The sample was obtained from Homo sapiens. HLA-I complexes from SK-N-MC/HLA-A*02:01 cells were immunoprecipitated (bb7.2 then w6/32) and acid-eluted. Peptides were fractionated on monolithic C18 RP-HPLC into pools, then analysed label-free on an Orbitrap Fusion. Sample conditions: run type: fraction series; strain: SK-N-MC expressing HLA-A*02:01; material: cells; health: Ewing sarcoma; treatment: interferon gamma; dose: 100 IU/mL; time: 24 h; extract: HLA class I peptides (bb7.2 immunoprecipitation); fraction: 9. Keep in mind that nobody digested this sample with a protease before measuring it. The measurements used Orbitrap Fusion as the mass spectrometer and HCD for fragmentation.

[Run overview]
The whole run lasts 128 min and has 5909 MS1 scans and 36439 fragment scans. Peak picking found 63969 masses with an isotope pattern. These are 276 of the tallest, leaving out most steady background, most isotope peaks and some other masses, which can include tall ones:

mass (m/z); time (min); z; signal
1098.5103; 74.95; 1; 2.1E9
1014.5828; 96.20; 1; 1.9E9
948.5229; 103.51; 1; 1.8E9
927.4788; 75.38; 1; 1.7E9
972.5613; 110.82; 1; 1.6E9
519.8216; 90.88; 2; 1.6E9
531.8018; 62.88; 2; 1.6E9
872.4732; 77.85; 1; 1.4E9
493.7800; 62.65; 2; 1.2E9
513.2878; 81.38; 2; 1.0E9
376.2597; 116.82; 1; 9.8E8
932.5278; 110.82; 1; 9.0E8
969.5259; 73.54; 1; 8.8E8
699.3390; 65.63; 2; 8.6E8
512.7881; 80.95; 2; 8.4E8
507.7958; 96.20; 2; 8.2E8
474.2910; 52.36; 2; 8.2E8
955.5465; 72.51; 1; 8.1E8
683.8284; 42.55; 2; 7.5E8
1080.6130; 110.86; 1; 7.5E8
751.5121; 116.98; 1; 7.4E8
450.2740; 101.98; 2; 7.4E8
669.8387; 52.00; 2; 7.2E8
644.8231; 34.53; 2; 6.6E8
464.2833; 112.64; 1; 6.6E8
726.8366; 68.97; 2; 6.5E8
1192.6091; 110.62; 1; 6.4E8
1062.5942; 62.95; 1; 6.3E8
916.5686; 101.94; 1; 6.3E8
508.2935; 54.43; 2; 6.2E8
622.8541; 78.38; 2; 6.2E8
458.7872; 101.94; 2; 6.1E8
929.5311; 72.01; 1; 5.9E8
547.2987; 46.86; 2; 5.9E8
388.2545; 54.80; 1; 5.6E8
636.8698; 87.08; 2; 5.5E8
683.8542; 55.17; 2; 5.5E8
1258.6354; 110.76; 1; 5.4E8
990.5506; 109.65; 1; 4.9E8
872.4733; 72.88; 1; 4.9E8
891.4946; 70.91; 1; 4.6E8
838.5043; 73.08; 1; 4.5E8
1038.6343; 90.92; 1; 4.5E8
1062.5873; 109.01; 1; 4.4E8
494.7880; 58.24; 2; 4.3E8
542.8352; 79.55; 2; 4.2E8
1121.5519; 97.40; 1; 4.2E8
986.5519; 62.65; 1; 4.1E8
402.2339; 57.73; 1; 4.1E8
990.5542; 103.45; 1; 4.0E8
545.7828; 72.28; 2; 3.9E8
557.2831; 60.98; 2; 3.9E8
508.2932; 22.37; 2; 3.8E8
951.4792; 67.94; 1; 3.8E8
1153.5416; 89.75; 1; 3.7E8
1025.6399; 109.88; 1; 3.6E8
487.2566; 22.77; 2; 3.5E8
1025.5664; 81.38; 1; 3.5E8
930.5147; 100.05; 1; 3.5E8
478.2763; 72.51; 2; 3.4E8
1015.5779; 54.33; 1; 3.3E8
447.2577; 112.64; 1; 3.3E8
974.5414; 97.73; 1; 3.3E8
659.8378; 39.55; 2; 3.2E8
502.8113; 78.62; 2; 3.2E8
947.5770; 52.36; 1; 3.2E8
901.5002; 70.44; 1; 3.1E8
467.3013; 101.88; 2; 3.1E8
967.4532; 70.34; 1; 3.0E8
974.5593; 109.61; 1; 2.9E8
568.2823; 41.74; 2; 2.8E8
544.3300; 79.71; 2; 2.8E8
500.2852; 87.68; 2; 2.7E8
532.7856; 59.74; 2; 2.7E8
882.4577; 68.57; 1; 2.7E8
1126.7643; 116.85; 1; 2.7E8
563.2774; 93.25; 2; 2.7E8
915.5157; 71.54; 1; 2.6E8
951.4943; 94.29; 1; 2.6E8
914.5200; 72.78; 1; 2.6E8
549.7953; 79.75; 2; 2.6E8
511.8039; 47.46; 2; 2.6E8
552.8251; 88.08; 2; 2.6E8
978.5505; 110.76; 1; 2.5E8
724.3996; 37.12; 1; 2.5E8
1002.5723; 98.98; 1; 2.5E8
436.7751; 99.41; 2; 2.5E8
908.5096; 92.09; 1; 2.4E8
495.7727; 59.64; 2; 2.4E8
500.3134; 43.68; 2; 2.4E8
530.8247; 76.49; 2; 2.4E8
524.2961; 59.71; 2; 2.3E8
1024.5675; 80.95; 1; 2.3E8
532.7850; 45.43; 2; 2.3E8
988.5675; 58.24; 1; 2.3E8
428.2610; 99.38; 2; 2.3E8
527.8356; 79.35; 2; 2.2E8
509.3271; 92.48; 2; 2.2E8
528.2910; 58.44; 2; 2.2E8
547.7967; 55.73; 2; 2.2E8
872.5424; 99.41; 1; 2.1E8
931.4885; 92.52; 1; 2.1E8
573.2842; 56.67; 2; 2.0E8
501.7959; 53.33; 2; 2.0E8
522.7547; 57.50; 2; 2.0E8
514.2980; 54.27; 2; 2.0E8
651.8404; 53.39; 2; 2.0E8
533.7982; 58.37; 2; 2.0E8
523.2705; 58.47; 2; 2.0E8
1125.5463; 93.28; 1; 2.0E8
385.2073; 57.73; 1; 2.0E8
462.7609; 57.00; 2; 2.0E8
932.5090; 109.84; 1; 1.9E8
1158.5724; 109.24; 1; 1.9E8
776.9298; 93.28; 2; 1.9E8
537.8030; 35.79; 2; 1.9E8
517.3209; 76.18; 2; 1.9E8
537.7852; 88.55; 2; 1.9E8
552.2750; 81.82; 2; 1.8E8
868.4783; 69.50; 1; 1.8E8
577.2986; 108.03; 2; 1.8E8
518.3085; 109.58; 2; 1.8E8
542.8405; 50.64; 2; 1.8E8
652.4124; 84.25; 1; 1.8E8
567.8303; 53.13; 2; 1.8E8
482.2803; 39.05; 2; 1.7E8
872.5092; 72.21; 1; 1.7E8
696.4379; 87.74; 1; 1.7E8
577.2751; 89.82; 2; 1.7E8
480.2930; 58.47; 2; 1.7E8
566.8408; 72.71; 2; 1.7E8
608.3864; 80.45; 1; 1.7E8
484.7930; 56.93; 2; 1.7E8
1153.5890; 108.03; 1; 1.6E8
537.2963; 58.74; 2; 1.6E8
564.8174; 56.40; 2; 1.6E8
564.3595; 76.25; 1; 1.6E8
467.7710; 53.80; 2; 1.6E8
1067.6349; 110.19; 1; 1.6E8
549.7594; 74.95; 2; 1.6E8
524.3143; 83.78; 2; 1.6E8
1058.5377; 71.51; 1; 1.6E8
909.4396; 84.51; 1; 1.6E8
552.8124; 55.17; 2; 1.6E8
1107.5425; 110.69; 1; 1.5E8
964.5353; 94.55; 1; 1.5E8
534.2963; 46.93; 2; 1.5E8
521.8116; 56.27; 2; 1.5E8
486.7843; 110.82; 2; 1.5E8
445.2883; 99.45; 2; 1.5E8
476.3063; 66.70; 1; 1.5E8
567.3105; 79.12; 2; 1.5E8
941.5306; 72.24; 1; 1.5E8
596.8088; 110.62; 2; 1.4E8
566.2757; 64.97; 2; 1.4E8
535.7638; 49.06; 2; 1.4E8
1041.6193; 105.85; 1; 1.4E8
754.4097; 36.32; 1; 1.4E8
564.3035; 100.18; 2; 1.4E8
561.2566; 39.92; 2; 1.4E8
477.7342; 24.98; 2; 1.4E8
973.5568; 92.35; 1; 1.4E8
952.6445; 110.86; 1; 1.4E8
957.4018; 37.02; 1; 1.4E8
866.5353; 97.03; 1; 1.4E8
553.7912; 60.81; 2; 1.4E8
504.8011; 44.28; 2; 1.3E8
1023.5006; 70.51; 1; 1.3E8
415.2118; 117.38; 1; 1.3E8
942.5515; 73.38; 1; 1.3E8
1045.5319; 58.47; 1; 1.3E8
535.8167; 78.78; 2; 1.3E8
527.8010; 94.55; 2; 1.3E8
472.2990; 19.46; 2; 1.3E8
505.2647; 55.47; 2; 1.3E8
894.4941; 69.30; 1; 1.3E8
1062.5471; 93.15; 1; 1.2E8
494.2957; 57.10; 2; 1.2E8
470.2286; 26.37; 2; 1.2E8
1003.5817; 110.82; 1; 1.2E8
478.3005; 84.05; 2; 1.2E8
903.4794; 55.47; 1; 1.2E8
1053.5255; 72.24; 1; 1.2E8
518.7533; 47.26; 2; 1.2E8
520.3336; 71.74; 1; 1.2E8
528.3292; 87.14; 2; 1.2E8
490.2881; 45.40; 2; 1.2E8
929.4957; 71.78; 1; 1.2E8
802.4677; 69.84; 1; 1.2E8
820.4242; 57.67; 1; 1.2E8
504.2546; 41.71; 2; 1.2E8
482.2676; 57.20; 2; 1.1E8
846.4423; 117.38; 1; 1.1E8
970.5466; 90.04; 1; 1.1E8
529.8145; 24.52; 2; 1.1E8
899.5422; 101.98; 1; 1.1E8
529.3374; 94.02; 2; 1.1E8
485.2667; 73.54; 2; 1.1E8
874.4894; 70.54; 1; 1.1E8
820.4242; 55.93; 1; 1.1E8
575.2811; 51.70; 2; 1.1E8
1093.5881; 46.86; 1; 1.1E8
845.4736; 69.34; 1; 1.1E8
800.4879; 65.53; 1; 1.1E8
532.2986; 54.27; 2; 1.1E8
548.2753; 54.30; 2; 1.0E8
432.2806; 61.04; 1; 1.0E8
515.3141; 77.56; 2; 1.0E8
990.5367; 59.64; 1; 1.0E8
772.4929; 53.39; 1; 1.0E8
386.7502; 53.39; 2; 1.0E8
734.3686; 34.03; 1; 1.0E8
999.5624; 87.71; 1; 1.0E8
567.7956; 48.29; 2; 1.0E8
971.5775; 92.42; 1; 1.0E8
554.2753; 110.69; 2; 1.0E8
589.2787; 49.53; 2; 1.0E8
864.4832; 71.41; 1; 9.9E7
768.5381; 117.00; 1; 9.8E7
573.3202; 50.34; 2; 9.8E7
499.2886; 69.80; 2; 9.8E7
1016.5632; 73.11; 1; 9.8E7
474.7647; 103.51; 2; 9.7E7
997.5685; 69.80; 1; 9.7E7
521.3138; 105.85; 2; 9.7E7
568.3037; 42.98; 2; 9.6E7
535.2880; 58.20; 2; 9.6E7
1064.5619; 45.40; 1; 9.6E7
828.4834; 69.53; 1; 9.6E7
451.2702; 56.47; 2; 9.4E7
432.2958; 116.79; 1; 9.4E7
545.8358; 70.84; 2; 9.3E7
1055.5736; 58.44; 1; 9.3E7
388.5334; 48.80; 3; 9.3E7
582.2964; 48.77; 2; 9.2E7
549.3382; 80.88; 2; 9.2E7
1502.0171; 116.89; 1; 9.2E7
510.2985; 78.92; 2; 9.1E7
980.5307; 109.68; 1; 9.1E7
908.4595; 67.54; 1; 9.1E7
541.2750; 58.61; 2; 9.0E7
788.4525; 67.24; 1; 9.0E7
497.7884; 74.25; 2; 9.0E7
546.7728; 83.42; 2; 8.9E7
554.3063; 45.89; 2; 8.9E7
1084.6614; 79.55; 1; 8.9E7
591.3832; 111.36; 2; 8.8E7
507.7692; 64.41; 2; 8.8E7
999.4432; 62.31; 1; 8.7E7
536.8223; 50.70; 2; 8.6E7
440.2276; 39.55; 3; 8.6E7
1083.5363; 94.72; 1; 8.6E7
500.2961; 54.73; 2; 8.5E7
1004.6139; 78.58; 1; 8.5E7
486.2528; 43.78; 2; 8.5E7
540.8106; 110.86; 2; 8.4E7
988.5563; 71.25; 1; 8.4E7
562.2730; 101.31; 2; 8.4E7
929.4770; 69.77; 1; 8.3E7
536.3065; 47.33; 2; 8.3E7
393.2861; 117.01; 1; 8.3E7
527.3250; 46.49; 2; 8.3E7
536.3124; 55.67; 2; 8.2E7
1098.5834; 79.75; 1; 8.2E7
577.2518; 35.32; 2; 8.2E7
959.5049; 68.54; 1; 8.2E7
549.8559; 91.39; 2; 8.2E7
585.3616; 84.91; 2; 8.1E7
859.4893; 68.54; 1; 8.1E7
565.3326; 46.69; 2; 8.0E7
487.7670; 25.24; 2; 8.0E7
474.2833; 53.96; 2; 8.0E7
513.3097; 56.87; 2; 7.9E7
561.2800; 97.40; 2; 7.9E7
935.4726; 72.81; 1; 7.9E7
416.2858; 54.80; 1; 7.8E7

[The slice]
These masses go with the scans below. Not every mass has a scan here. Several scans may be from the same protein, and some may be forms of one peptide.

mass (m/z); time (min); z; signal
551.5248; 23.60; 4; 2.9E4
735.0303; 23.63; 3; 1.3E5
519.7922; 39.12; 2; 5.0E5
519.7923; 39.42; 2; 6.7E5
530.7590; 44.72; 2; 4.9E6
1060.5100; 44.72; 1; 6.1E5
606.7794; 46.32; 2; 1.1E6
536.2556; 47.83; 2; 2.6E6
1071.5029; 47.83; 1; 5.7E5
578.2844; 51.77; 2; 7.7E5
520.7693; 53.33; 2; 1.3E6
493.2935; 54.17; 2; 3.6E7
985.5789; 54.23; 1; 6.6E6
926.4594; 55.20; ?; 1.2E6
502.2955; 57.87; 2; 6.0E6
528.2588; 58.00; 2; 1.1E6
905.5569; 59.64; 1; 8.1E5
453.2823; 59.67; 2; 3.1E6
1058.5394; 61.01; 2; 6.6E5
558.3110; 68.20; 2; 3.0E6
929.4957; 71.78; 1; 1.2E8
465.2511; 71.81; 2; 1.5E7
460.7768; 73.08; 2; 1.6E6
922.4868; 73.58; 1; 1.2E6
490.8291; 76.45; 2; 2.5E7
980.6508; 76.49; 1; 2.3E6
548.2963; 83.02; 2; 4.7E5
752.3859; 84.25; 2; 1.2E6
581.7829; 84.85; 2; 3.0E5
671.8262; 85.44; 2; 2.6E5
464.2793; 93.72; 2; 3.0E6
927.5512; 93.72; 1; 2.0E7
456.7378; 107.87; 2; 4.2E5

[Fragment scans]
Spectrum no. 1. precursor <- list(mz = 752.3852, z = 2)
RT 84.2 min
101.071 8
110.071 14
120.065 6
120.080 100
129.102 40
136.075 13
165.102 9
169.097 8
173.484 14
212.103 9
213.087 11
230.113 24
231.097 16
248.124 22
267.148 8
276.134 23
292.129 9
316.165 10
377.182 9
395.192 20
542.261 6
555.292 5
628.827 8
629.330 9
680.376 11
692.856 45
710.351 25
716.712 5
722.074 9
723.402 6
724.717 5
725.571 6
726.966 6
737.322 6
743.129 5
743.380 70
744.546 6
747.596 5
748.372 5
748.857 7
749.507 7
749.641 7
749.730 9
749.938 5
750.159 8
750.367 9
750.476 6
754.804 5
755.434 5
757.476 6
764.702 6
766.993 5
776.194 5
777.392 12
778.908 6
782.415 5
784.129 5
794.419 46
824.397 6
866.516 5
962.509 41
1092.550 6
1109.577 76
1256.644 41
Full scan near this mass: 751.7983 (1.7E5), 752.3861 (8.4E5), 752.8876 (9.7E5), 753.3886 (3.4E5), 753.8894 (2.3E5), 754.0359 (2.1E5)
Annotated peaks:
m/z 120.07: y1
m/z 248.12: y2
m/z 395.19: y3
m/z 542.26: y4
m/z 710.35: y6
m/z 824.40: y7
m/z 680.38: b5
m/z 794.42: b6
m/z 962.51: b8
m/z 1109.58: b9
m/z 555.29: b9^2+
m/z 1256.64: b10
m/z 628.83: b10^2+
m/z 692.86: b11^2+
m/z 230.11: y2-H2O
m/z 231.10: y2-NH3
m/z 377.18: y3-H2O
m/z 777.39: b6-NH3
m/z 1092.55: b9-NH3
m/z 743.38: p-H2O^2+
m/z 169.10: internal PA
m/z 212.10: internal NP
m/z 276.13: internal QF
m/z 292.13: internal YQ
m/z 316.17: internal PAF
m/z 101.07: imm. Q
m/z 120.08: imm. F
m/z 136.08: imm. Y
m/z 629.33: b10^2+ isotope
Peptide call: KLYQFNPAFFQT
Probability: 99%
From: Eukaryotic translation initiation factor 3 subunit K (EIF3K, Q9UBQ5)

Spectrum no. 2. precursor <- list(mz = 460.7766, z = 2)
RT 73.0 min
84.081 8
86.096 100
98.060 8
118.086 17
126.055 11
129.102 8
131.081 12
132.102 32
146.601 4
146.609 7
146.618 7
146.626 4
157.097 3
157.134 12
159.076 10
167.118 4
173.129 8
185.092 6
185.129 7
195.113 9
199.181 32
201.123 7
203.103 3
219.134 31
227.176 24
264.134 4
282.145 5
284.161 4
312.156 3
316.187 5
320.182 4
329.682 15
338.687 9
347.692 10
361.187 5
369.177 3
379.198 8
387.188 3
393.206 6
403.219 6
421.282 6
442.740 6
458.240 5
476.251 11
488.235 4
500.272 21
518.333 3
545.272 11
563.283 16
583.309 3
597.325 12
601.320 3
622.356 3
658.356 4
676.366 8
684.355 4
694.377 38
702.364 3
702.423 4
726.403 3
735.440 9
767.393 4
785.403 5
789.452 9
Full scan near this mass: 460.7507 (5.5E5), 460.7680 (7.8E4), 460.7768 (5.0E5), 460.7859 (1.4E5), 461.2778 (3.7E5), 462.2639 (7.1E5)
Annotated peaks:
m/z 132.10: y1
m/z 219.13: y2
m/z 403.22: y4
m/z 500.27: y5
m/z 597.33: y6
m/z 694.38: y7
m/z 227.18: b2
m/z 421.28: b4
m/z 518.33: b5
m/z 702.42: b7
m/z 789.45: b8
m/z 201.12: y2-H2O
m/z 676.37: y7-H2O
m/z 199.18: a2
m/z 157.10: internal PS-CO
m/z 167.12: internal PP-CO
m/z 185.09: internal PS
m/z 195.11: internal PP
m/z 264.13: internal PPS-H2O
m/z 282.15: internal PPS
m/z 369.18: internal PPSS
m/z 379.20: internal PPPS
m/z 476.25: internal PPPPS
m/z 563.28: internal PPPPSS
m/z 86.10: imm. L/I
Peptide call: LLPPPPSSL
Probability: 70%
Other candidates: LLPPPSPSL (prob. 20%)
Different peptides fit this precursor.

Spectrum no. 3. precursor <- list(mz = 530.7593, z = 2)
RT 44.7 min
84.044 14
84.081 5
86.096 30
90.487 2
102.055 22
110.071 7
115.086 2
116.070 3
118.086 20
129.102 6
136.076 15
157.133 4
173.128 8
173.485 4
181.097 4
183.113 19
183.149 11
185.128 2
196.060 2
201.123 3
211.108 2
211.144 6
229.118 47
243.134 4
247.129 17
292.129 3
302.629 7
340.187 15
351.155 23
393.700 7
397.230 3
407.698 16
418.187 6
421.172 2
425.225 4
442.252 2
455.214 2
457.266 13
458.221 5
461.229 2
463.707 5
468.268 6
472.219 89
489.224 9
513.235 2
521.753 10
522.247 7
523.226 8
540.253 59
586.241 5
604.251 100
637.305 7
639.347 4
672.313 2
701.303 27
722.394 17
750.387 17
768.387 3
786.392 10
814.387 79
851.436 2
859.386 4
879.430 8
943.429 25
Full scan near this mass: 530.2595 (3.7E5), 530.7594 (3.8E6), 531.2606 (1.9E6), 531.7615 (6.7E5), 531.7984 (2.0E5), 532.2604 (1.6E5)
Annotated peaks:
m/z 118.09: y1
m/z 247.13: y2
m/z 457.27: y4
m/z 418.19: b3
m/z 489.22: b4
m/z 604.25: b5
m/z 302.63: b5^2+
m/z 701.30: b6
m/z 351.16: b6^2+
m/z 814.39: b7
m/z 407.70: b7^2+
m/z 943.43: b8
m/z 472.22: b8^2+
m/z 229.12: y2-H2O
m/z 425.23: b4-CH4SO
m/z 540.25: b5-CH4SO
m/z 586.24: b5-H2O
m/z 637.31: b6-CH4SO
m/z 750.39: b7-CH4SO
m/z 879.43: b8-CH4SO
m/z 463.71: b8-NH3^2+
m/z 461.23: a4
m/z 786.39: a7
m/z 521.75: p-H2O^2+
m/z 522.25: p-NH3^2+
m/z 183.15: internal PL-CO
m/z 211.14: internal PL
m/z 243.13: internal LE
m/z 340.19: internal PLE
m/z 455.21: internal DPLE
m/z 84.04: imm. E-H2O
m/z 86.10: imm. L/I
m/z 102.06: imm. E
Peptide call: RM(ox)NADPLEV
Probability: 99%
From: WD and tetratricopeptide repeats protein 1 (WDTC1, Q8N5D0)

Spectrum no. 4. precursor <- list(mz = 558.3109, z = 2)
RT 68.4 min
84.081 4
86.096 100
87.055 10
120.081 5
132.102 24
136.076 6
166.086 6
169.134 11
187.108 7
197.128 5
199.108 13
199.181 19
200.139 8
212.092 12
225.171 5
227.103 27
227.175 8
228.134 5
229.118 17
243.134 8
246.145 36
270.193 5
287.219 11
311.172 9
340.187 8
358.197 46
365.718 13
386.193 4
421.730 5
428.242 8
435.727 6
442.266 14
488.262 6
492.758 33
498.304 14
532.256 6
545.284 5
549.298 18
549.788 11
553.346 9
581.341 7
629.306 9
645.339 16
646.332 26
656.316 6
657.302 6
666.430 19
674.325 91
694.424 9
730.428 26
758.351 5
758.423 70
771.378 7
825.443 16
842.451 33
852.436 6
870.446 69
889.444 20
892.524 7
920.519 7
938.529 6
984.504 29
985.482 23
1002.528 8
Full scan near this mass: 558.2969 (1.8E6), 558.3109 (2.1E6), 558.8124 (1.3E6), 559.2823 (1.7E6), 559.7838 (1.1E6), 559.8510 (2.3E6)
Annotated peaks:
m/z 132.10: y1
m/z 358.20: y3
m/z 889.44: y7
m/z 1002.53: y8
m/z 227.18: b2
m/z 498.30: b4
m/z 645.34: b5
m/z 758.42: b6
m/z 428.24: b7^2+
m/z 492.76: b8^2+
m/z 243.13: y2-H2O
m/z 340.19: y3-H2O
m/z 825.44: y7-CH4SO
m/z 938.53: y8-CH4SO
m/z 581.34: b5-CH4SO
m/z 694.42: b6-CH4SO
m/z 920.52: b8-CH4SO
m/z 199.18: a2
m/z 730.43: a6
m/z 199.11: internal PE-CO
m/z 227.10: internal PE
m/z 229.12: internal LD
m/z 532.26: internal LDRM(ox)
m/z 86.10: imm. L/I
Peptide call: ILDRM(ox)LPEL
Probability: 99%
From: Lymphoid-specific helicase (HELLS, Q9NRZ9)

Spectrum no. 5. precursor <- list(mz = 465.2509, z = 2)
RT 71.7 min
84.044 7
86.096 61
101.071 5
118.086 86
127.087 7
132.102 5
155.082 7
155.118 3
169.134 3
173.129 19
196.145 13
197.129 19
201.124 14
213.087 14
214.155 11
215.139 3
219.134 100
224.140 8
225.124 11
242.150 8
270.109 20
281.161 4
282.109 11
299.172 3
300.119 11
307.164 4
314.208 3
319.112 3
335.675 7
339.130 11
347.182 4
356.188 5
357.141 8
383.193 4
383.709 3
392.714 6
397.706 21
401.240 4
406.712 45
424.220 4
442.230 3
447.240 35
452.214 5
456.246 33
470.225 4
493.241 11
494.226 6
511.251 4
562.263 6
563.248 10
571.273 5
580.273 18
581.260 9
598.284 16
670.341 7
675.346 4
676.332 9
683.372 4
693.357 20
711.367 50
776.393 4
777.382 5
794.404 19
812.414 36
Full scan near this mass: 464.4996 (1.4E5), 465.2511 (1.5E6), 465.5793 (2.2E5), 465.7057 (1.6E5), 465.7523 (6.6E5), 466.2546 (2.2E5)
Annotated peaks:
m/z 118.09: y1
m/z 219.13: y2
m/z 242.15: b2
m/z 299.17: b3
m/z 511.25: b5
m/z 598.28: b6
m/z 711.37: b7
m/z 812.41: b8
m/z 201.12: y2-H2O
m/z 314.21: y3-H2O
m/z 401.24: y4-H2O
m/z 670.34: y7-H2O
m/z 224.14: b2-H2O
m/z 225.12: b2-NH3
m/z 281.16: b3-H2O
m/z 493.24: b5-H2O
m/z 494.23: b5-NH3
m/z 580.27: b6-H2O
m/z 581.26: b6-NH3
m/z 693.36: b7-H2O
m/z 794.40: b8-H2O
m/z 101.07: a1
m/z 214.16: a2
m/z 683.37: a7
m/z 456.25: p-H2O^2+
m/z 127.09: internal GP-CO
m/z 155.08: internal GP
m/z 197.13: internal LT-H2O
m/z 213.09: internal PD
m/z 215.14: internal LT
m/z 270.11: internal GPD
m/z 282.11: internal PDS-H2O
m/z 300.12: internal PDS
m/z 357.14: internal GPDS
m/z 383.19: internal LGPD
m/z 84.04: imm. Q-NH3
m/z 86.10: imm. L/I
Peptide call: QLGPDSLTV
Probability: 99%
From: Neutral alpha-glucosidase AB (GANAB, Q14697)

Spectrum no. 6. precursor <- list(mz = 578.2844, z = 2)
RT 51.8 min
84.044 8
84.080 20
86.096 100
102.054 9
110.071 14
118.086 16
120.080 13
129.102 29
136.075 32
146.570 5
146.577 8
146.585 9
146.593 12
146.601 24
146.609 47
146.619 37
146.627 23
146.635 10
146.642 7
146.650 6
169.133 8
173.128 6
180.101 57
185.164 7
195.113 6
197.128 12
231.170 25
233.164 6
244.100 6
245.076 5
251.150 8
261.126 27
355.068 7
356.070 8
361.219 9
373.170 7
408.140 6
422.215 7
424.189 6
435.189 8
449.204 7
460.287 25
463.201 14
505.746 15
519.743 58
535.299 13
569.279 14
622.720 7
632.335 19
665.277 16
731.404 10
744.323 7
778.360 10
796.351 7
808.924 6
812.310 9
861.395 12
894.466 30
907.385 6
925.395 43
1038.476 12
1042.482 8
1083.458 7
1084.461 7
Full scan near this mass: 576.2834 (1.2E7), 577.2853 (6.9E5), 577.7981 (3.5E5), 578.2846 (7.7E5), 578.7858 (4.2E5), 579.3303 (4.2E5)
Annotated peaks:
m/z 118.09: y1
m/z 231.17: y2
m/z 1042.48: y8
m/z 261.13: b2
m/z 796.35: b6
m/z 925.40: b7
m/z 463.20: b7^2+
m/z 1038.48: b8
m/z 519.74: b8^2+
m/z 197.13: b2-CH4SO
m/z 861.40: b7-CH4SO
m/z 907.39: b7-H2O
m/z 569.28: p-H2O^2+
m/z 373.17: internal KED
m/z 408.14: internal EDY
m/z 84.04: imm. E-H2O
m/z 84.08: imm. K-NH3
m/z 86.10: imm. L/I
m/z 102.05: imm. E
m/z 136.08: imm. Y
Peptide call: IM(ox)KEDYELV
Probability: 99%
From: Receptor-interacting serine/threonine-protein kinase 2 (RIPK2, O43353)
Probably mixed in: IM(ox)YVGDVRSV [z=2] - y3 361.22, b3 424.19, y4 460.29, y6 632.34, y7 731.40, y8 894.47

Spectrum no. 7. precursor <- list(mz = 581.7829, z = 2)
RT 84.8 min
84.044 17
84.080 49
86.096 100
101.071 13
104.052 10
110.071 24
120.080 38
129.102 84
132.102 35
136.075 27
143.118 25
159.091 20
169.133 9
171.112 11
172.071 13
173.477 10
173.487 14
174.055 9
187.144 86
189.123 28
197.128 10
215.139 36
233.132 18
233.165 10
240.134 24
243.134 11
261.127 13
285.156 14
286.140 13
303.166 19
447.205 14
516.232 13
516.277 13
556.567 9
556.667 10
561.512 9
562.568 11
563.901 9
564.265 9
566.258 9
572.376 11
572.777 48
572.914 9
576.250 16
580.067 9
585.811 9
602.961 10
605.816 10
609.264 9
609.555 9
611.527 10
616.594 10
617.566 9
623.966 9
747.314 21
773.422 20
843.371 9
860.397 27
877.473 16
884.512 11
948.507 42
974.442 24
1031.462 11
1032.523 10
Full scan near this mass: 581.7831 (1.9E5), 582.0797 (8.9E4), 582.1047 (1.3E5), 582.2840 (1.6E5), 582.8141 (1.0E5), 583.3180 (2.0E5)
Annotated peaks:
m/z 132.10: y1
m/z 189.12: y2
m/z 303.17: y3
m/z 261.13: b2
m/z 447.21: b3
m/z 576.25: b4
m/z 747.31: b6
m/z 860.40: b7
m/z 974.44: b8
m/z 1031.46: b9
m/z 171.11: y2-H2O
m/z 285.16: y3-H2O
m/z 286.14: y3-NH3
m/z 197.13: b2-CH4SO
m/z 843.37: b7-NH3
m/z 233.13: a2
m/z 572.78: p-H2O^2+
m/z 84.04: imm. E-H2O
m/z 86.10: imm. L/I
m/z 104.05: imm. M
m/z 159.09: imm. W
Peptide call: M(ox)LWENGINGI
Probability: 99%
From: Lymphoid-specific helicase (HELLS, Q9NRZ9)

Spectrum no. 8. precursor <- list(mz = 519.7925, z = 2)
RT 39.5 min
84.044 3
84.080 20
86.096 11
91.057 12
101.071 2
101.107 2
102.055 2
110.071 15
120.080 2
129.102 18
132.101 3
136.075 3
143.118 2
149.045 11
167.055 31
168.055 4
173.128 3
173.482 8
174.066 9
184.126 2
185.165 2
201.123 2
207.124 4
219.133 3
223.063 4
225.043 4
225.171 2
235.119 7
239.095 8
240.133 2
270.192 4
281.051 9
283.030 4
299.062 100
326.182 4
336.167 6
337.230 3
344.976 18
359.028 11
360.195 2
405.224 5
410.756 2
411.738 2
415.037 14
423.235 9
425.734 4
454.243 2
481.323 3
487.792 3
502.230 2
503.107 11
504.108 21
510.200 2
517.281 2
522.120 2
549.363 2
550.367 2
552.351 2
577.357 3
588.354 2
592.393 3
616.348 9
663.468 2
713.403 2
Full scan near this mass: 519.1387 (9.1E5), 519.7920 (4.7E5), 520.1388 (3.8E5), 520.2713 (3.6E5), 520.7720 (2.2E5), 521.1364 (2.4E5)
Annotated peaks:
m/z 132.10: y1
m/z 326.18: y3
m/z 423.24: y4
m/z 517.28: b4
m/z 616.35: b5
m/z 713.40: b6
m/z 425.73: b7^2+
m/z 454.24: b8^2+
m/z 405.22: y4-H2O
m/z 240.13: b2-NH3
m/z 552.35: b5-CH4SO
m/z 101.11: a1
m/z 588.35: a5
m/z 487.79: p-CH4SO^2+
m/z 84.04: imm. Q-NH3
m/z 84.08: imm. K-NH3
m/z 86.10: imm. L/I
m/z 101.07: imm. Q
m/z 110.07: imm. H
Peptide call: KQM(ox)LVPHGL
Probability: 90%
From: Serine/threonine-protein phosphatase 1 regulatory subunit 10 (PPP1R10, Q96QC0)

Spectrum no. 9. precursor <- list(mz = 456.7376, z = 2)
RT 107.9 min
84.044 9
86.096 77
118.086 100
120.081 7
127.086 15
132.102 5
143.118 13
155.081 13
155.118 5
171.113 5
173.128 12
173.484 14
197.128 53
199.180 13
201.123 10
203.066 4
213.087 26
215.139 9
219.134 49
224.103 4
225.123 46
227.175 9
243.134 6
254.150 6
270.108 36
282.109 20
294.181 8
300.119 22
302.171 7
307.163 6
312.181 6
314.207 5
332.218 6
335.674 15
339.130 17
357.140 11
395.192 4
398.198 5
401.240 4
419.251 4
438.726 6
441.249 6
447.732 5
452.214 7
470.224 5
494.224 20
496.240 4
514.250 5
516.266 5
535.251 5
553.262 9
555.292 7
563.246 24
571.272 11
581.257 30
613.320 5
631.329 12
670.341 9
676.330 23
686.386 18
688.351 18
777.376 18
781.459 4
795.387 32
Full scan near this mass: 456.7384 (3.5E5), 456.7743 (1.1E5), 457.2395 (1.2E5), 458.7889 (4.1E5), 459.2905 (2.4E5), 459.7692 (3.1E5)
Relative to scan 5, this peptide measures about 17.03 Da lighter. Recurring here: scan 5's y1 and y2. Shifted by that mass: that scan's b2 to 225.12, b5 to 494.22, b6 to 581.26, b8 to 795.39.
Annotated peaks:
m/z 118.09: y1
m/z 219.13: y2
m/z 332.22: y3
m/z 419.25: y4
m/z 631.33: y6
m/z 688.35: y7
m/z 225.12: b2
m/z 494.22: b5
m/z 581.26: b6
m/z 795.39: b8
m/z 201.12: y2-H2O
m/z 314.21: y3-H2O
m/z 401.24: y4-H2O
m/z 516.27: y5-H2O
m/z 613.32: y6-H2O
m/z 670.34: y7-H2O
m/z 563.25: b6-H2O
m/z 676.33: b7-H2O
m/z 777.38: b8-H2O
m/z 84.04: a1
m/z 197.13: a2
m/z 254.15: a3
m/z 553.26: a6
m/z 447.73: p-H2O^2+
m/z 127.09: internal GP-CO
m/z 143.12: internal LG-CO
m/z 155.08: internal GP
m/z 171.11: internal LG
m/z 203.07: internal DS
m/z 213.09: internal PD
m/z 215.14: internal LT
m/z 270.11: internal GPD
m/z 282.11: internal PDS-H2O
m/z 300.12: internal PDS
m/z 302.17: internal SLT
m/z 357.14: internal GPDS
m/z 514.25: internal PDSLT
m/z 86.10: imm. L/I
Peptide call: (pyro)-QLGPDSLTV
Probability: 99%
From: Neutral alpha-glucosidase AB (GANAB, Q14697)

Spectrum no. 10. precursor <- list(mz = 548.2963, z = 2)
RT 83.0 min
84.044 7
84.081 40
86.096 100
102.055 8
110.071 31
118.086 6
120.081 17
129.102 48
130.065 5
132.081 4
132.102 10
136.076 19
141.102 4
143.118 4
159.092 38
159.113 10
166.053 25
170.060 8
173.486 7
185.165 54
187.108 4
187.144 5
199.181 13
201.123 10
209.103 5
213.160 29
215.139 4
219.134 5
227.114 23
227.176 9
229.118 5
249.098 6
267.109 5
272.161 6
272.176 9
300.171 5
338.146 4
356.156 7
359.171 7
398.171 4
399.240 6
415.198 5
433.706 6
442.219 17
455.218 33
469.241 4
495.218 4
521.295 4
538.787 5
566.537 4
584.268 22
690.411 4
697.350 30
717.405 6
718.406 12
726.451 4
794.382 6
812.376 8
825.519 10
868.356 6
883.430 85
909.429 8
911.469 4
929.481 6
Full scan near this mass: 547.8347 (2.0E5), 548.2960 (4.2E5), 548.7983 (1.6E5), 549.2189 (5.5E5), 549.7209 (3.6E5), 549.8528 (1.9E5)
Annotated peaks:
m/z 227.11: y2
m/z 356.16: y3
m/z 469.24: y4
m/z 584.27: y5
m/z 697.35: y6
m/z 883.43: y7
m/z 442.22: y7^2+
m/z 213.16: b2
m/z 399.24: b3
m/z 209.10: y2-H2O
m/z 338.15: y3-H2O
m/z 185.17: a2
m/z 201.12: internal LD-CO
m/z 229.12: internal LD
m/z 249.10: internal EH-H2O
m/z 267.11: internal EH
m/z 272.18: internal IW-CO
m/z 300.17: internal IW
m/z 415.20: internal WLD
m/z 495.22: internal DIEH
m/z 84.04: imm. E-H2O
m/z 86.10: imm. L/I
m/z 102.06: imm. E
m/z 110.07: imm. H
m/z 159.09: imm. W
Peptide call: VIWLDIEHA
Probability: 99%
From: Neutral alpha-glucosidase AB (GANAB, Q14697)

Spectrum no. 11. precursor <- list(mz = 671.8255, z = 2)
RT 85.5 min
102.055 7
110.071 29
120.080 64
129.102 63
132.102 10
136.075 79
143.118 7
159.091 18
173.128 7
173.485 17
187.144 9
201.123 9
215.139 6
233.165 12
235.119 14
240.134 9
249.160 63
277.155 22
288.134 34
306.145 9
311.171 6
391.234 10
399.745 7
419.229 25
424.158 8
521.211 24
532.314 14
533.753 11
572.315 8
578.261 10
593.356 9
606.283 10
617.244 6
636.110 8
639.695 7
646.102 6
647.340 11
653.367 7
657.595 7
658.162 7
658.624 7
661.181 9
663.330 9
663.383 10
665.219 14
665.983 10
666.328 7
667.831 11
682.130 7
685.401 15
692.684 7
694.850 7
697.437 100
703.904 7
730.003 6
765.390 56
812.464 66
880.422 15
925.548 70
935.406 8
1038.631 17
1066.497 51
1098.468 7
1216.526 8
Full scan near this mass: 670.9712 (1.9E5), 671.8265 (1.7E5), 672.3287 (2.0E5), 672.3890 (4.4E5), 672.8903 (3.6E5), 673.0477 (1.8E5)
Annotated peaks:
m/z 132.10: y1
m/z 765.39: y7
m/z 880.42: y8
m/z 1066.50: y9
m/z 533.75: y9^2+
m/z 277.16: b2
m/z 578.26: b4
m/z 1098.47: b9
m/z 606.28: b10^2+
m/z 249.16: a2
m/z 424.16: internal HNGD
m/z 521.21: internal PHNGD
m/z 110.07: imm. H
m/z 136.08: imm. Y
m/z 159.09: imm. W
Peptide call: YIWDPHNGDIL
Probability: 90%
From: WD repeat and SOCS box-containing protein 1 (WSB1, Q9Y6I7)

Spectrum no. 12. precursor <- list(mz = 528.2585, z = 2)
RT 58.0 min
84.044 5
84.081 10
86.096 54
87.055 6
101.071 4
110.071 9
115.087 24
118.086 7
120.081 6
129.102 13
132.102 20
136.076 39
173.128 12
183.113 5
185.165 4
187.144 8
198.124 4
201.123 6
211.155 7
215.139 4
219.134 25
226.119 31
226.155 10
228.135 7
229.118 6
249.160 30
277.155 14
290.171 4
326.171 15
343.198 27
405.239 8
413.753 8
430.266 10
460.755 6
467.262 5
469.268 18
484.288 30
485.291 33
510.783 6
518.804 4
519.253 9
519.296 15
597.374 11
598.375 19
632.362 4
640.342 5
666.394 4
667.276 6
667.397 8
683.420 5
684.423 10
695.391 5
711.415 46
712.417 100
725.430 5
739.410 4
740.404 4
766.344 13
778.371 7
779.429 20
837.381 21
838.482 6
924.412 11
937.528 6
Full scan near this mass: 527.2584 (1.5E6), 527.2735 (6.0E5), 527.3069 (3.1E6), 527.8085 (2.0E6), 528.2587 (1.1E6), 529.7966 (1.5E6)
Annotated peaks:
m/z 132.10: y1
m/z 219.13: y2
m/z 290.17: y3
m/z 667.28: b5
m/z 766.34: b6
m/z 837.38: b7
m/z 924.41: b8
m/z 201.12: y2-H2O
m/z 519.25: p-H2O^2+
m/z 84.04: imm. E-H2O
m/z 84.08: imm. K-NH3
m/z 86.10: imm. L/I
m/z 136.08: imm. Y
Peptide call: KMDEYVASL
Probability: 98%
From: S-adenosylhomocysteine hydrolase-like protein 1 (AHCYL1, O43865) (or a close relative)
Probably mixed in: RVLDINPQV [z=2] - y1 118.09, y3 343.20, b4 484.29, b5 597.37, b6 711.42

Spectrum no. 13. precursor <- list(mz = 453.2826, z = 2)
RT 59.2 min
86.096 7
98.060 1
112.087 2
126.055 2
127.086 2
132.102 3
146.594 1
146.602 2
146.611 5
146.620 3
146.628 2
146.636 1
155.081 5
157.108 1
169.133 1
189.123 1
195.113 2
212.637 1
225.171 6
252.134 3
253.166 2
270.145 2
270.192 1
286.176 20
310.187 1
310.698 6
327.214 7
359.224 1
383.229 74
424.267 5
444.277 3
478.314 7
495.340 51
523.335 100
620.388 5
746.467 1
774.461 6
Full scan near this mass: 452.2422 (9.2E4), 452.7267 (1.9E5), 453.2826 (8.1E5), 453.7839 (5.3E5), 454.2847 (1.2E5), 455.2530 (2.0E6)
Annotated peaks:
m/z 132.10: y1
m/z 189.12: y2
m/z 286.18: y3
m/z 383.23: y4
m/z 270.19: b2
m/z 327.21: b3
m/z 424.27: b4
m/z 212.64: b4^2+
m/z 523.34: b5
m/z 620.39: b6
m/z 310.70: b6^2+
m/z 359.22: b7^2+
m/z 774.46: b8
m/z 253.17: b2-NH3
m/z 310.19: b3-NH3
m/z 495.34: a5
m/z 746.47: a8
m/z 444.28: p-H2O^2+
m/z 127.09: internal GP-CO
m/z 155.08: internal GP
m/z 195.11: internal PP
m/z 252.13: internal PPG
m/z 86.10: imm. L/I
m/z 112.09: imm. R-NH3
Peptide call: RLGPVPPGL
Probability: 99%
From: E3 ubiquitin-protein ligase TRIM4 (TRIM4, Q9C037)

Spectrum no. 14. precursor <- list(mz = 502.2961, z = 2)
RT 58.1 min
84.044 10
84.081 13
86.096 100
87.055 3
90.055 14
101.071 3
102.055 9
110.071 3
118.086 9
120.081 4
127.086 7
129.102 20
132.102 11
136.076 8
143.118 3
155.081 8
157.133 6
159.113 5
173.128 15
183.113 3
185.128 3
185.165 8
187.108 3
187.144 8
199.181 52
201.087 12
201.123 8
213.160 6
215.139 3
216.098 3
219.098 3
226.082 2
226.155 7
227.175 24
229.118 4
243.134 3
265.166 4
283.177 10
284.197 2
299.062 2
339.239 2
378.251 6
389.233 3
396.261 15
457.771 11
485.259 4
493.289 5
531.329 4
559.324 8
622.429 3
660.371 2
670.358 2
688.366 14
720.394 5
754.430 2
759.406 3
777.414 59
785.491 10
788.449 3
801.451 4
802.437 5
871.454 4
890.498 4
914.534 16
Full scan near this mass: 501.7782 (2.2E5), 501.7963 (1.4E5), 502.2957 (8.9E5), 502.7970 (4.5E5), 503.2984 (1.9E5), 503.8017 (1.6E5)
Annotated peaks:
m/z 90.06: y1
m/z 219.10: y2
m/z 720.39: y6
m/z 777.41: y7
m/z 890.50: y8
m/z 227.18: b2
m/z 284.20: b3
m/z 622.43: b6
m/z 785.49: b7
m/z 914.53: b8
m/z 457.77: b8^2+
m/z 201.09: y2-H2O
m/z 759.41: y7-H2O
m/z 199.18: a2
m/z 493.29: p-H2O^2+
m/z 127.09: internal GP-CO
m/z 155.08: internal GP
m/z 226.16: internal PK
m/z 283.18: internal GPK
m/z 339.24: internal PKL
m/z 396.26: internal IGPK
m/z 84.04: imm. E-H2O
m/z 84.08: imm. K-NH3
m/z 86.10: imm. L/I
m/z 102.06: imm. E
m/z 136.08: imm. Y
Peptide call: LIGPKLYEA
Probability: 99%
From: General transcription and DNA repair factor IIH helicase/translocase subunit XPB (ERCC3, P19447)

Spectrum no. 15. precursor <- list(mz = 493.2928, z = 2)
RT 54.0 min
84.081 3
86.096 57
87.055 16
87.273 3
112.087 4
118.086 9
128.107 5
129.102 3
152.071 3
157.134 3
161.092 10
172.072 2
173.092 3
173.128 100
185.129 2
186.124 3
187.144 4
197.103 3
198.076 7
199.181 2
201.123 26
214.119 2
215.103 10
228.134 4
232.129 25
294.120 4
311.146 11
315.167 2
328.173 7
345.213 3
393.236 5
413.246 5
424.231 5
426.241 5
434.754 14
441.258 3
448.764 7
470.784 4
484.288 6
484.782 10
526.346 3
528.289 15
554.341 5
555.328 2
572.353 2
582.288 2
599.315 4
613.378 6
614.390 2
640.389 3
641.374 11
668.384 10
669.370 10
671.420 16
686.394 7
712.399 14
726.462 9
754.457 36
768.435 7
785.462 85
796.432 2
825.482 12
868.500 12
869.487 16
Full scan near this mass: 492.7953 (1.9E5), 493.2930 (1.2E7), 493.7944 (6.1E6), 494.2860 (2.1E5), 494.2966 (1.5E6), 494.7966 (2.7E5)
Annotated peaks:
m/z 118.09: y1
m/z 232.13: y2
m/z 345.21: y3
m/z 671.42: y6
m/z 785.46: y7
m/z 393.24: y7^2+
m/z 201.12: b2
m/z 315.17: b3
m/z 528.29: b5
m/z 641.37: b6
m/z 754.46: b7
m/z 868.50: b8
m/z 434.75: b8^2+
m/z 214.12: y2-H2O
m/z 215.10: y2-NH3
m/z 768.44: y7-NH3
m/z 426.24: b8-NH3^2+
m/z 173.13: a2
m/z 613.38: a6
m/z 726.46: a7
m/z 484.29: p-H2O^2+
m/z 484.78: p-NH3^2+
m/z 172.07: internal NG
m/z 228.13: internal LN
m/z 328.17: internal NGR
m/z 441.26: internal LNGR
m/z 86.10: imm. L/I
m/z 87.06: imm. N
m/z 112.09: imm. R-NH3
Peptide call: SLNGRIINV
Probability: 99%
From: Meiosis-specific with OB domain-containing protein (MEIOB, Q8N635)

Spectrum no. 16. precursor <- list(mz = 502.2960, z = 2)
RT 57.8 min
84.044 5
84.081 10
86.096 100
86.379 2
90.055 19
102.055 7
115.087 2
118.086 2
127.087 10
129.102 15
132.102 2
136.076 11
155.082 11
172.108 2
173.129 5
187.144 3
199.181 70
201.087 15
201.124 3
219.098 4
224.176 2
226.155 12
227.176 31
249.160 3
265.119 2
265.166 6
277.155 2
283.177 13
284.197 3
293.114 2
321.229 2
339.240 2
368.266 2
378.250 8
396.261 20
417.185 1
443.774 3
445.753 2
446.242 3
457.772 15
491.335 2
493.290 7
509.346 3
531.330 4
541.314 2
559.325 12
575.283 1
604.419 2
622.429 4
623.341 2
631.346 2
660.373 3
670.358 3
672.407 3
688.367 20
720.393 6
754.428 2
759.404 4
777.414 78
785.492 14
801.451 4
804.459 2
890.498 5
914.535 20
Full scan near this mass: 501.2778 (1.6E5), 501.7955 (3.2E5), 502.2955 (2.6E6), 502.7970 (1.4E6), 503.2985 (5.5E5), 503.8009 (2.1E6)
Same precursor as scan 14 and at about the same time. Recurring here: scan 14's b7, b8, b8^2+, y1, y2, y6, y7 and y8.
Annotated peaks:
m/z 90.06: y1
m/z 219.10: y2
m/z 623.34: y5
m/z 720.39: y6
m/z 777.41: y7
m/z 890.50: y8
m/z 445.75: y8^2+
m/z 227.18: b2
m/z 284.20: b3
m/z 509.35: b5
m/z 622.43: b6
m/z 785.49: b7
m/z 914.54: b8
m/z 457.77: b8^2+
m/z 201.09: y2-H2O
m/z 759.40: y7-H2O
m/z 491.34: b5-H2O
m/z 604.42: b6-H2O
m/z 199.18: a2
m/z 493.29: p-H2O^2+
m/z 127.09: internal GP-CO
m/z 155.08: internal GP
m/z 226.16: internal PK
m/z 249.16: internal LY-CO
m/z 265.12: internal YE-CO
m/z 277.16: internal LY
m/z 283.18: internal GPK
m/z 293.11: internal YE
m/z 339.24: internal PKL
m/z 396.26: internal IGPK
m/z 631.35: internal PKLYE
m/z 84.04: imm. E-H2O
m/z 84.08: imm. K-NH3
m/z 86.10: imm. L/I
m/z 102.06: imm. E
m/z 136.08: imm. Y
Peptide call: LIGPKLYEA
Probability: 99%
From: General transcription and DNA repair factor IIH helicase/translocase subunit XPB (ERCC3, P19447)

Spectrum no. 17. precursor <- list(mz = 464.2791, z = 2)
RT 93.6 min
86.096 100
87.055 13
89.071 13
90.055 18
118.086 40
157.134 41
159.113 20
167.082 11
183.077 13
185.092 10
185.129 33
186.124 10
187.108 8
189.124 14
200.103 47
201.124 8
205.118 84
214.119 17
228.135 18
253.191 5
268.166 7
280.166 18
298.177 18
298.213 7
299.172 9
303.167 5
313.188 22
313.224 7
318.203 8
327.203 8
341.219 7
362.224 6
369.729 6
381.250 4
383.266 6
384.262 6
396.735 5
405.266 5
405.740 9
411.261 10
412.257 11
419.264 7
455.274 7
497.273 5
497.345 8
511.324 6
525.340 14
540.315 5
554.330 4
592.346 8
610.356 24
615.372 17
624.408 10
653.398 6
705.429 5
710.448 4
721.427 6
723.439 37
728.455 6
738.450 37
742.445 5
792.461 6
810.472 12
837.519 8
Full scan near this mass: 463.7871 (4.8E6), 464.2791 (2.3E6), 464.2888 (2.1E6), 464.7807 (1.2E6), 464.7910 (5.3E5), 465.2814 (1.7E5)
Annotated peaks:
m/z 118.09: y1
m/z 205.12: y2
m/z 318.20: y3
m/z 615.37: y6
m/z 728.46: y7
m/z 200.10: b2
m/z 313.19: b3
m/z 497.27: b5
m/z 610.36: b6
m/z 723.44: b7
m/z 810.47: b8
m/z 187.11: y2-H2O
m/z 710.45: y7-H2O
m/z 183.08: b2-NH3
m/z 592.35: b6-H2O
m/z 705.43: b7-H2O
m/z 792.46: b8-H2O
m/z 455.27: p-H2O^2+
m/z 167.08: internal PS-H2O
m/z 185.09: internal PS
m/z 201.12: internal SL
m/z 280.17: internal LPS-H2O
m/z 298.18: internal LPS
m/z 411.26: internal LPSL
m/z 86.10: imm. L/I
Peptide call: AQLPSLLSV
Probability: 99%
From: Glutamine and serine-rich protein 1 (QSER1, Q2KHR3)

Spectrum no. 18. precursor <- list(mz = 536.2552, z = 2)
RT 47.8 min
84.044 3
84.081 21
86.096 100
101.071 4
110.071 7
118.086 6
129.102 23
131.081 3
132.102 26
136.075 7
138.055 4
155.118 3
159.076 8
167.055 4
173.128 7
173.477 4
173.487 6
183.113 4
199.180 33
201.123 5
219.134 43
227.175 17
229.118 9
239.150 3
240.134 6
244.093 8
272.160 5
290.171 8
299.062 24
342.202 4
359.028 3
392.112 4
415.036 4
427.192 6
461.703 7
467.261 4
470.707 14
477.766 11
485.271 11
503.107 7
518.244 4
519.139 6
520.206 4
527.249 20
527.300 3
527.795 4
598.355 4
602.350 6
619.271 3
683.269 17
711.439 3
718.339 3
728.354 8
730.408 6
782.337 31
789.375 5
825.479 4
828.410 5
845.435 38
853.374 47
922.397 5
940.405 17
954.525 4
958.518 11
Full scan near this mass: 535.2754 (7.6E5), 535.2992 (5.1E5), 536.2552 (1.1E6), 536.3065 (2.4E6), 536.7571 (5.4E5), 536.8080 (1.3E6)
Compared with scan 12, the neutral mass is about 15.99 Da heavier. Shared peaks include that scan's y1, y2 and y3. Shifted by that mass: scan 12's b5 to 683.27, b6 to 782.34, b7 to 853.37, b8 to 940.41.
Annotated peaks:
m/z 132.10: y1
m/z 219.13: y2
m/z 290.17: y3
m/z 520.21: b4
m/z 683.27: b5
m/z 782.34: b6
m/z 853.37: b7
m/z 427.19: b7^2+
m/z 940.41: b8
m/z 470.71: b8^2+
m/z 201.12: y2-H2O
m/z 272.16: y3-H2O
m/z 619.27: b5-CH4SO
m/z 718.34: b6-CH4SO
m/z 789.38: b7-CH4SO
m/z 922.40: b8-H2O
m/z 461.70: b8-H2O^2+
m/z 527.25: p-H2O^2+
m/z 131.08: internal AS-CO
m/z 159.08: internal AS
m/z 392.11: internal M(ox)DE
m/z 84.04: imm. E-H2O
m/z 84.08: imm. K-NH3
m/z 86.10: imm. L/I
m/z 136.08: imm. Y
Peptide call: KM(ox)DEYVASL
Probability: 99%
From: S-adenosylhomocysteine hydrolase-like protein 1 (AHCYL1, O43865) (or a close relative)
Probably mixed in: ILDQKINEV [z=2] - y1 118.09, b2 227.18, b3 342.20, b5 598.36, y5 602.35, b6 711.44, y6 730.41, b7 825.48, y7 845.44, b8 954.53, y8 958.52

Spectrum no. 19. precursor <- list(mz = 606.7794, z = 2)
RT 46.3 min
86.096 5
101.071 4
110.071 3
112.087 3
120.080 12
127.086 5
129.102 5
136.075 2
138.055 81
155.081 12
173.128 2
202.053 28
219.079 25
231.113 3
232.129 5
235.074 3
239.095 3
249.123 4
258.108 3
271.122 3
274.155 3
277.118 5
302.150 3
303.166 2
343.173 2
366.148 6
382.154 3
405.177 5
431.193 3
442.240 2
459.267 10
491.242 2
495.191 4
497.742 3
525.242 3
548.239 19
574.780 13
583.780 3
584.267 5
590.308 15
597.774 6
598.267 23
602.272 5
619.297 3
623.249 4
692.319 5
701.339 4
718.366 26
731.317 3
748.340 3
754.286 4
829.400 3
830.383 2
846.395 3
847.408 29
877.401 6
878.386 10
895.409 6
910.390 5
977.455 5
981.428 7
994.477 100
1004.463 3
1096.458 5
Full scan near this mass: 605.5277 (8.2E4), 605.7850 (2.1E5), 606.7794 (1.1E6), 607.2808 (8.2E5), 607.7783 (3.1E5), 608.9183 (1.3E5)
Annotated peaks:
m/z 232.13: y2
m/z 303.17: y3
m/z 459.27: y4
m/z 590.31: y5
m/z 718.37: y6
m/z 847.41: y7
m/z 994.48: y8
m/z 497.74: y8^2+
m/z 219.08: b2
m/z 366.15: b3
m/z 495.19: b4
m/z 623.25: b5
m/z 754.29: b6
m/z 910.39: b7
m/z 981.43: b8
m/z 548.24: b9^2+
m/z 442.24: y4-NH3
m/z 701.34: y6-NH3
m/z 829.40: y7-H2O
m/z 830.38: y7-NH3
m/z 977.46: y8-NH3
m/z 155.08: b2-CH4SO
m/z 302.15: b3-CH4SO
m/z 431.19: b4-CH4SO
m/z 846.40: b7-CH4SO
m/z 574.78: p-CH4SO^2+
m/z 597.77: p-H2O^2+
m/z 598.27: p-NH3^2+
m/z 249.12: internal FE-CO
m/z 258.11: internal EQ
m/z 277.12: internal FE
m/z 405.18: internal FEQ
m/z 101.07: imm. Q
m/z 112.09: imm. R-NH3
m/z 120.08: imm. F
Peptide call: AM(ox)FEQMRANV
Probability: 99%
From: Eukaryotic translation initiation factor 3 subunit K (EIF3K, Q9UBQ5)

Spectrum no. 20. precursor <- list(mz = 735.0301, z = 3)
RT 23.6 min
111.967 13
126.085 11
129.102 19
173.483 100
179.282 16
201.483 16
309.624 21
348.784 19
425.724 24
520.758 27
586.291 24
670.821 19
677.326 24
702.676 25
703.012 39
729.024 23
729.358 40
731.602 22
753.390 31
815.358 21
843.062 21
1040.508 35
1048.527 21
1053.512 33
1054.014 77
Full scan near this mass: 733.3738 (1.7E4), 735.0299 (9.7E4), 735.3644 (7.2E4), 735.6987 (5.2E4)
Annotated peaks:
m/z 586.29: y5
m/z 815.36: y7
m/z 1040.51: y9
m/z 520.76: y9^2+
m/z 677.33: y12^2+
m/z 1053.51: y19^2+
m/z 702.68: y19^3+
m/z 425.72: b8^2+
m/z 729.02: p-H2O^3+
m/z 729.36: p-NH3^3+
m/z 703.01: y19^3+ isotope
m/z 1054.01: y19^2+ isotope
Peptide call: PPTARPTEPESPKNDREGPQ
Probability: 90%
From: TNFAIP3-interacting protein 1 (TNIP1, Q15025)

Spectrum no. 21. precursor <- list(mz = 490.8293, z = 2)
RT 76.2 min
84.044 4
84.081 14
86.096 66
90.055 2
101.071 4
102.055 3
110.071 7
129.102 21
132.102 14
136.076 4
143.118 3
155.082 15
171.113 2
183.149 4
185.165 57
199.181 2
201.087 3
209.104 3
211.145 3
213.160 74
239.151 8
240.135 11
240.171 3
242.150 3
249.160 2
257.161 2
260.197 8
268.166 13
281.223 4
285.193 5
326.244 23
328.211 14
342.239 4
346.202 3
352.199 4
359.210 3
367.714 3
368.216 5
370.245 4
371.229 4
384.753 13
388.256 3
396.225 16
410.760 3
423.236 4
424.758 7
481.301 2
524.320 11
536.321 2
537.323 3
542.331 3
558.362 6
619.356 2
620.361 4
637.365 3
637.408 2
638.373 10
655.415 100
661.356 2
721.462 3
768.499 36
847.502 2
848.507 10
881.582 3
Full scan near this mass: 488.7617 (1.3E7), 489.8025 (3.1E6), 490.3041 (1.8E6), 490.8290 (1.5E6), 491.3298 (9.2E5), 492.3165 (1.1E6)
Annotated peaks:
m/z 132.10: y1
m/z 260.20: y2
m/z 388.26: y3
m/z 558.36: y5
m/z 655.42: y6
m/z 328.21: y6^2+
m/z 768.50: y7
m/z 384.75: y7^2+
m/z 881.58: y8
m/z 213.16: b2
m/z 326.24: b3
m/z 721.46: b7
m/z 370.25: y3-H2O
m/z 371.23: y3-NH3
m/z 185.17: a2
m/z 143.12: internal GL-CO
m/z 155.08: internal PG
m/z 171.11: internal GL
m/z 183.15: internal LP-CO
m/z 211.15: internal LP
m/z 242.15: internal LQ
m/z 257.16: internal QK
m/z 268.17: internal LPG
m/z 396.23: internal PGLQ
m/z 524.32: internal PGLQK
m/z 84.04: imm. Q-NH3
m/z 84.08: imm. K-NH3
m/z 86.10: imm. L/I
m/z 101.07: imm. Q
Peptide call: VLLPGLQKL
Probability: 99%
From: Fumarate hydratase, mitochondrial (FH, P07954)
Probably mixed in: TLHALTPLL [z=2] - y3 342.24, b3 352.20, b4 423.24, b5 536.32, b6 637.37, b8 847.50

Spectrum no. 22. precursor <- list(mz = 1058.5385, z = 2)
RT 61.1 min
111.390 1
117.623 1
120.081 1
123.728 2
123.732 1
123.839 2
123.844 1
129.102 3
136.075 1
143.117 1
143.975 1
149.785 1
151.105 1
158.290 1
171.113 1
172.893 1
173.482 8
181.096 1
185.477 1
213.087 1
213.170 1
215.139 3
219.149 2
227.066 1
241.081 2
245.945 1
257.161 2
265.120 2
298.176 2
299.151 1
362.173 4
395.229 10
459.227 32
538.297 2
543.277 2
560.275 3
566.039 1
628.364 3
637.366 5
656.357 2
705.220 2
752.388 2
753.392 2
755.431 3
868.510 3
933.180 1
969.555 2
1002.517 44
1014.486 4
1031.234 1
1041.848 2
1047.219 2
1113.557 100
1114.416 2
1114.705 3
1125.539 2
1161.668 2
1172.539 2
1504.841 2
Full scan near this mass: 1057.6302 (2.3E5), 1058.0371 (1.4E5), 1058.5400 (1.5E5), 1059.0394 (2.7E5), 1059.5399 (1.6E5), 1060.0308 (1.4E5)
Annotated peaks: none
Peptide call: no reliable match

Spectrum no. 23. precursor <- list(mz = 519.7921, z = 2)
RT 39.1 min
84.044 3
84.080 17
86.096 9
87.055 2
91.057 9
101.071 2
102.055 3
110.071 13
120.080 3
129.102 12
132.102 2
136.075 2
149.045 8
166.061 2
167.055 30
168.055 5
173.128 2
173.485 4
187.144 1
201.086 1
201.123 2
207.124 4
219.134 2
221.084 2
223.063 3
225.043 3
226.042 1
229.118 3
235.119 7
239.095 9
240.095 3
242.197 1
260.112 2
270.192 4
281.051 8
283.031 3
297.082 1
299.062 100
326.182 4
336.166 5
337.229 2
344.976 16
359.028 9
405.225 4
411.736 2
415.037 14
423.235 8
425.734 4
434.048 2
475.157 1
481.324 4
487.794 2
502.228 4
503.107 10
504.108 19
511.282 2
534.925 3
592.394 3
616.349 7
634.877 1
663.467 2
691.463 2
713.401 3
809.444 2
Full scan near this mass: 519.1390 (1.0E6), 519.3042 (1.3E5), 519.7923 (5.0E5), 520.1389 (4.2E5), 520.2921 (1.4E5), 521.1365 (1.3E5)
Same precursor as scan 8 and at about the same time. Shared peaks include that scan's b5, b6, b7^2+, y1, y3 and y4.
Annotated peaks:
m/z 132.10: y1
m/z 326.18: y3
m/z 423.24: y4
m/z 616.35: b5
m/z 713.40: b6
m/z 425.73: b7^2+
m/z 405.23: y4-H2O
m/z 487.79: p-CH4SO^2+
m/z 511.28: p-NH3^2+
m/z 84.04: imm. Q-NH3
m/z 84.08: imm. K-NH3
m/z 86.10: imm. L/I
m/z 101.07: imm. Q
m/z 110.07: imm. H
Peptide call: KQM(ox)LVPHGL
Probability: 90%
From: Serine/threonine-protein phosphatase 1 regulatory subunit 10 (PPP1R10, Q96QC0)

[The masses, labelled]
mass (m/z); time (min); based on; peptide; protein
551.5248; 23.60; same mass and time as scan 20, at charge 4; PPTARPTEPESPKNDREGPQ; TNIP1
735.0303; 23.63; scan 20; PPTARPTEPESPKNDREGPQ; TNIP1
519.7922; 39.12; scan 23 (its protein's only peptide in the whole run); KQM(ox)LVPHGL; PPP1R10 (rests on one peptide)
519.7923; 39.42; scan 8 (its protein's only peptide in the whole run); KQM(ox)LVPHGL; PPP1R10 (rests on one peptide)
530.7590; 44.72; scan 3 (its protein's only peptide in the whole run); RM(ox)NADPLEV; WDTC1 (rests on one peptide)
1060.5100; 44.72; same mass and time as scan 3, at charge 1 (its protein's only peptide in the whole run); RM(ox)NADPLEV; WDTC1 (rests on one peptide)
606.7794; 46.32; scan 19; AM(ox)FEQMRANV; EIF3K
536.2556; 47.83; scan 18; KM(ox)DEYVASL; AHCYL1 (or a close relative)
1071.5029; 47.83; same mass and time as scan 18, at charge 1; KM(ox)DEYVASL; AHCYL1 (or a close relative)
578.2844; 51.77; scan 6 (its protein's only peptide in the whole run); IM(ox)KEDYELV; RIPK2 (rests on one peptide)
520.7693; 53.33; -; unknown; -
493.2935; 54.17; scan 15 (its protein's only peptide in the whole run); SLNGRIINV; MEIOB (rests on one peptide)
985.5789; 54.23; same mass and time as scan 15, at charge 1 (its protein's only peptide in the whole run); SLNGRIINV; MEIOB (rests on one peptide)
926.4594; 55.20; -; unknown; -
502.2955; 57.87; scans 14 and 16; LIGPKLYEA; ERCC3
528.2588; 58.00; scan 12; KMDEYVASL; AHCYL1 (or a close relative)
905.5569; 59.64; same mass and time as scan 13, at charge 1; RLGPVPPGL; TRIM4
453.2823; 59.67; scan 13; RLGPVPPGL; TRIM4
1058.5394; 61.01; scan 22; unknown; -
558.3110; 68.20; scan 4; ILDRM(ox)LPEL; HELLS
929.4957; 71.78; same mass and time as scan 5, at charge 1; QLGPDSLTV; GANAB
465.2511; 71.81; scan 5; QLGPDSLTV; GANAB
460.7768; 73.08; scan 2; LLPPPPSSL (uncertain); -
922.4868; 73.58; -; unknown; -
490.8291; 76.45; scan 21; VLLPGLQKL; FH
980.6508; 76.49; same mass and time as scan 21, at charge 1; VLLPGLQKL; FH
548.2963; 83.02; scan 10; VIWLDIEHA; GANAB
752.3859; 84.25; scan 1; KLYQFNPAFFQT; EIF3K
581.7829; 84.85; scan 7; M(ox)LWENGINGI; HELLS
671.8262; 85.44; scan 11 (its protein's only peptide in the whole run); YIWDPHNGDIL; WSB1 (rests on one peptide)
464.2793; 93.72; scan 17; AQLPSLLSV; QSER1
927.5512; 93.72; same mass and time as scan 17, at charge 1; AQLPSLLSV; QSER1
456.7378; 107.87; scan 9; (pyro)-QLGPDSLTV; GANAB

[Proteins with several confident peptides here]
- Scans 1 and 19: 2 peptides of Eukaryotic translation initiation factor 3 subunit K (EIF3K, Q9UBQ5). These scans cover residues 2-11 and 52-63 of its 218 residues.
- Scans 4 and 7: 2 peptides of Lymphoid-specific helicase (HELLS, Q9NRZ9). These scans cover residues 236-245 and 603-611 of its 838 residues.
- Scans 5, 9 and 10: 2 peptides of Neutral alpha-glucosidase AB (GANAB, Q14697). These scans cover residues 68-76 and 425-433 of its 944 residues.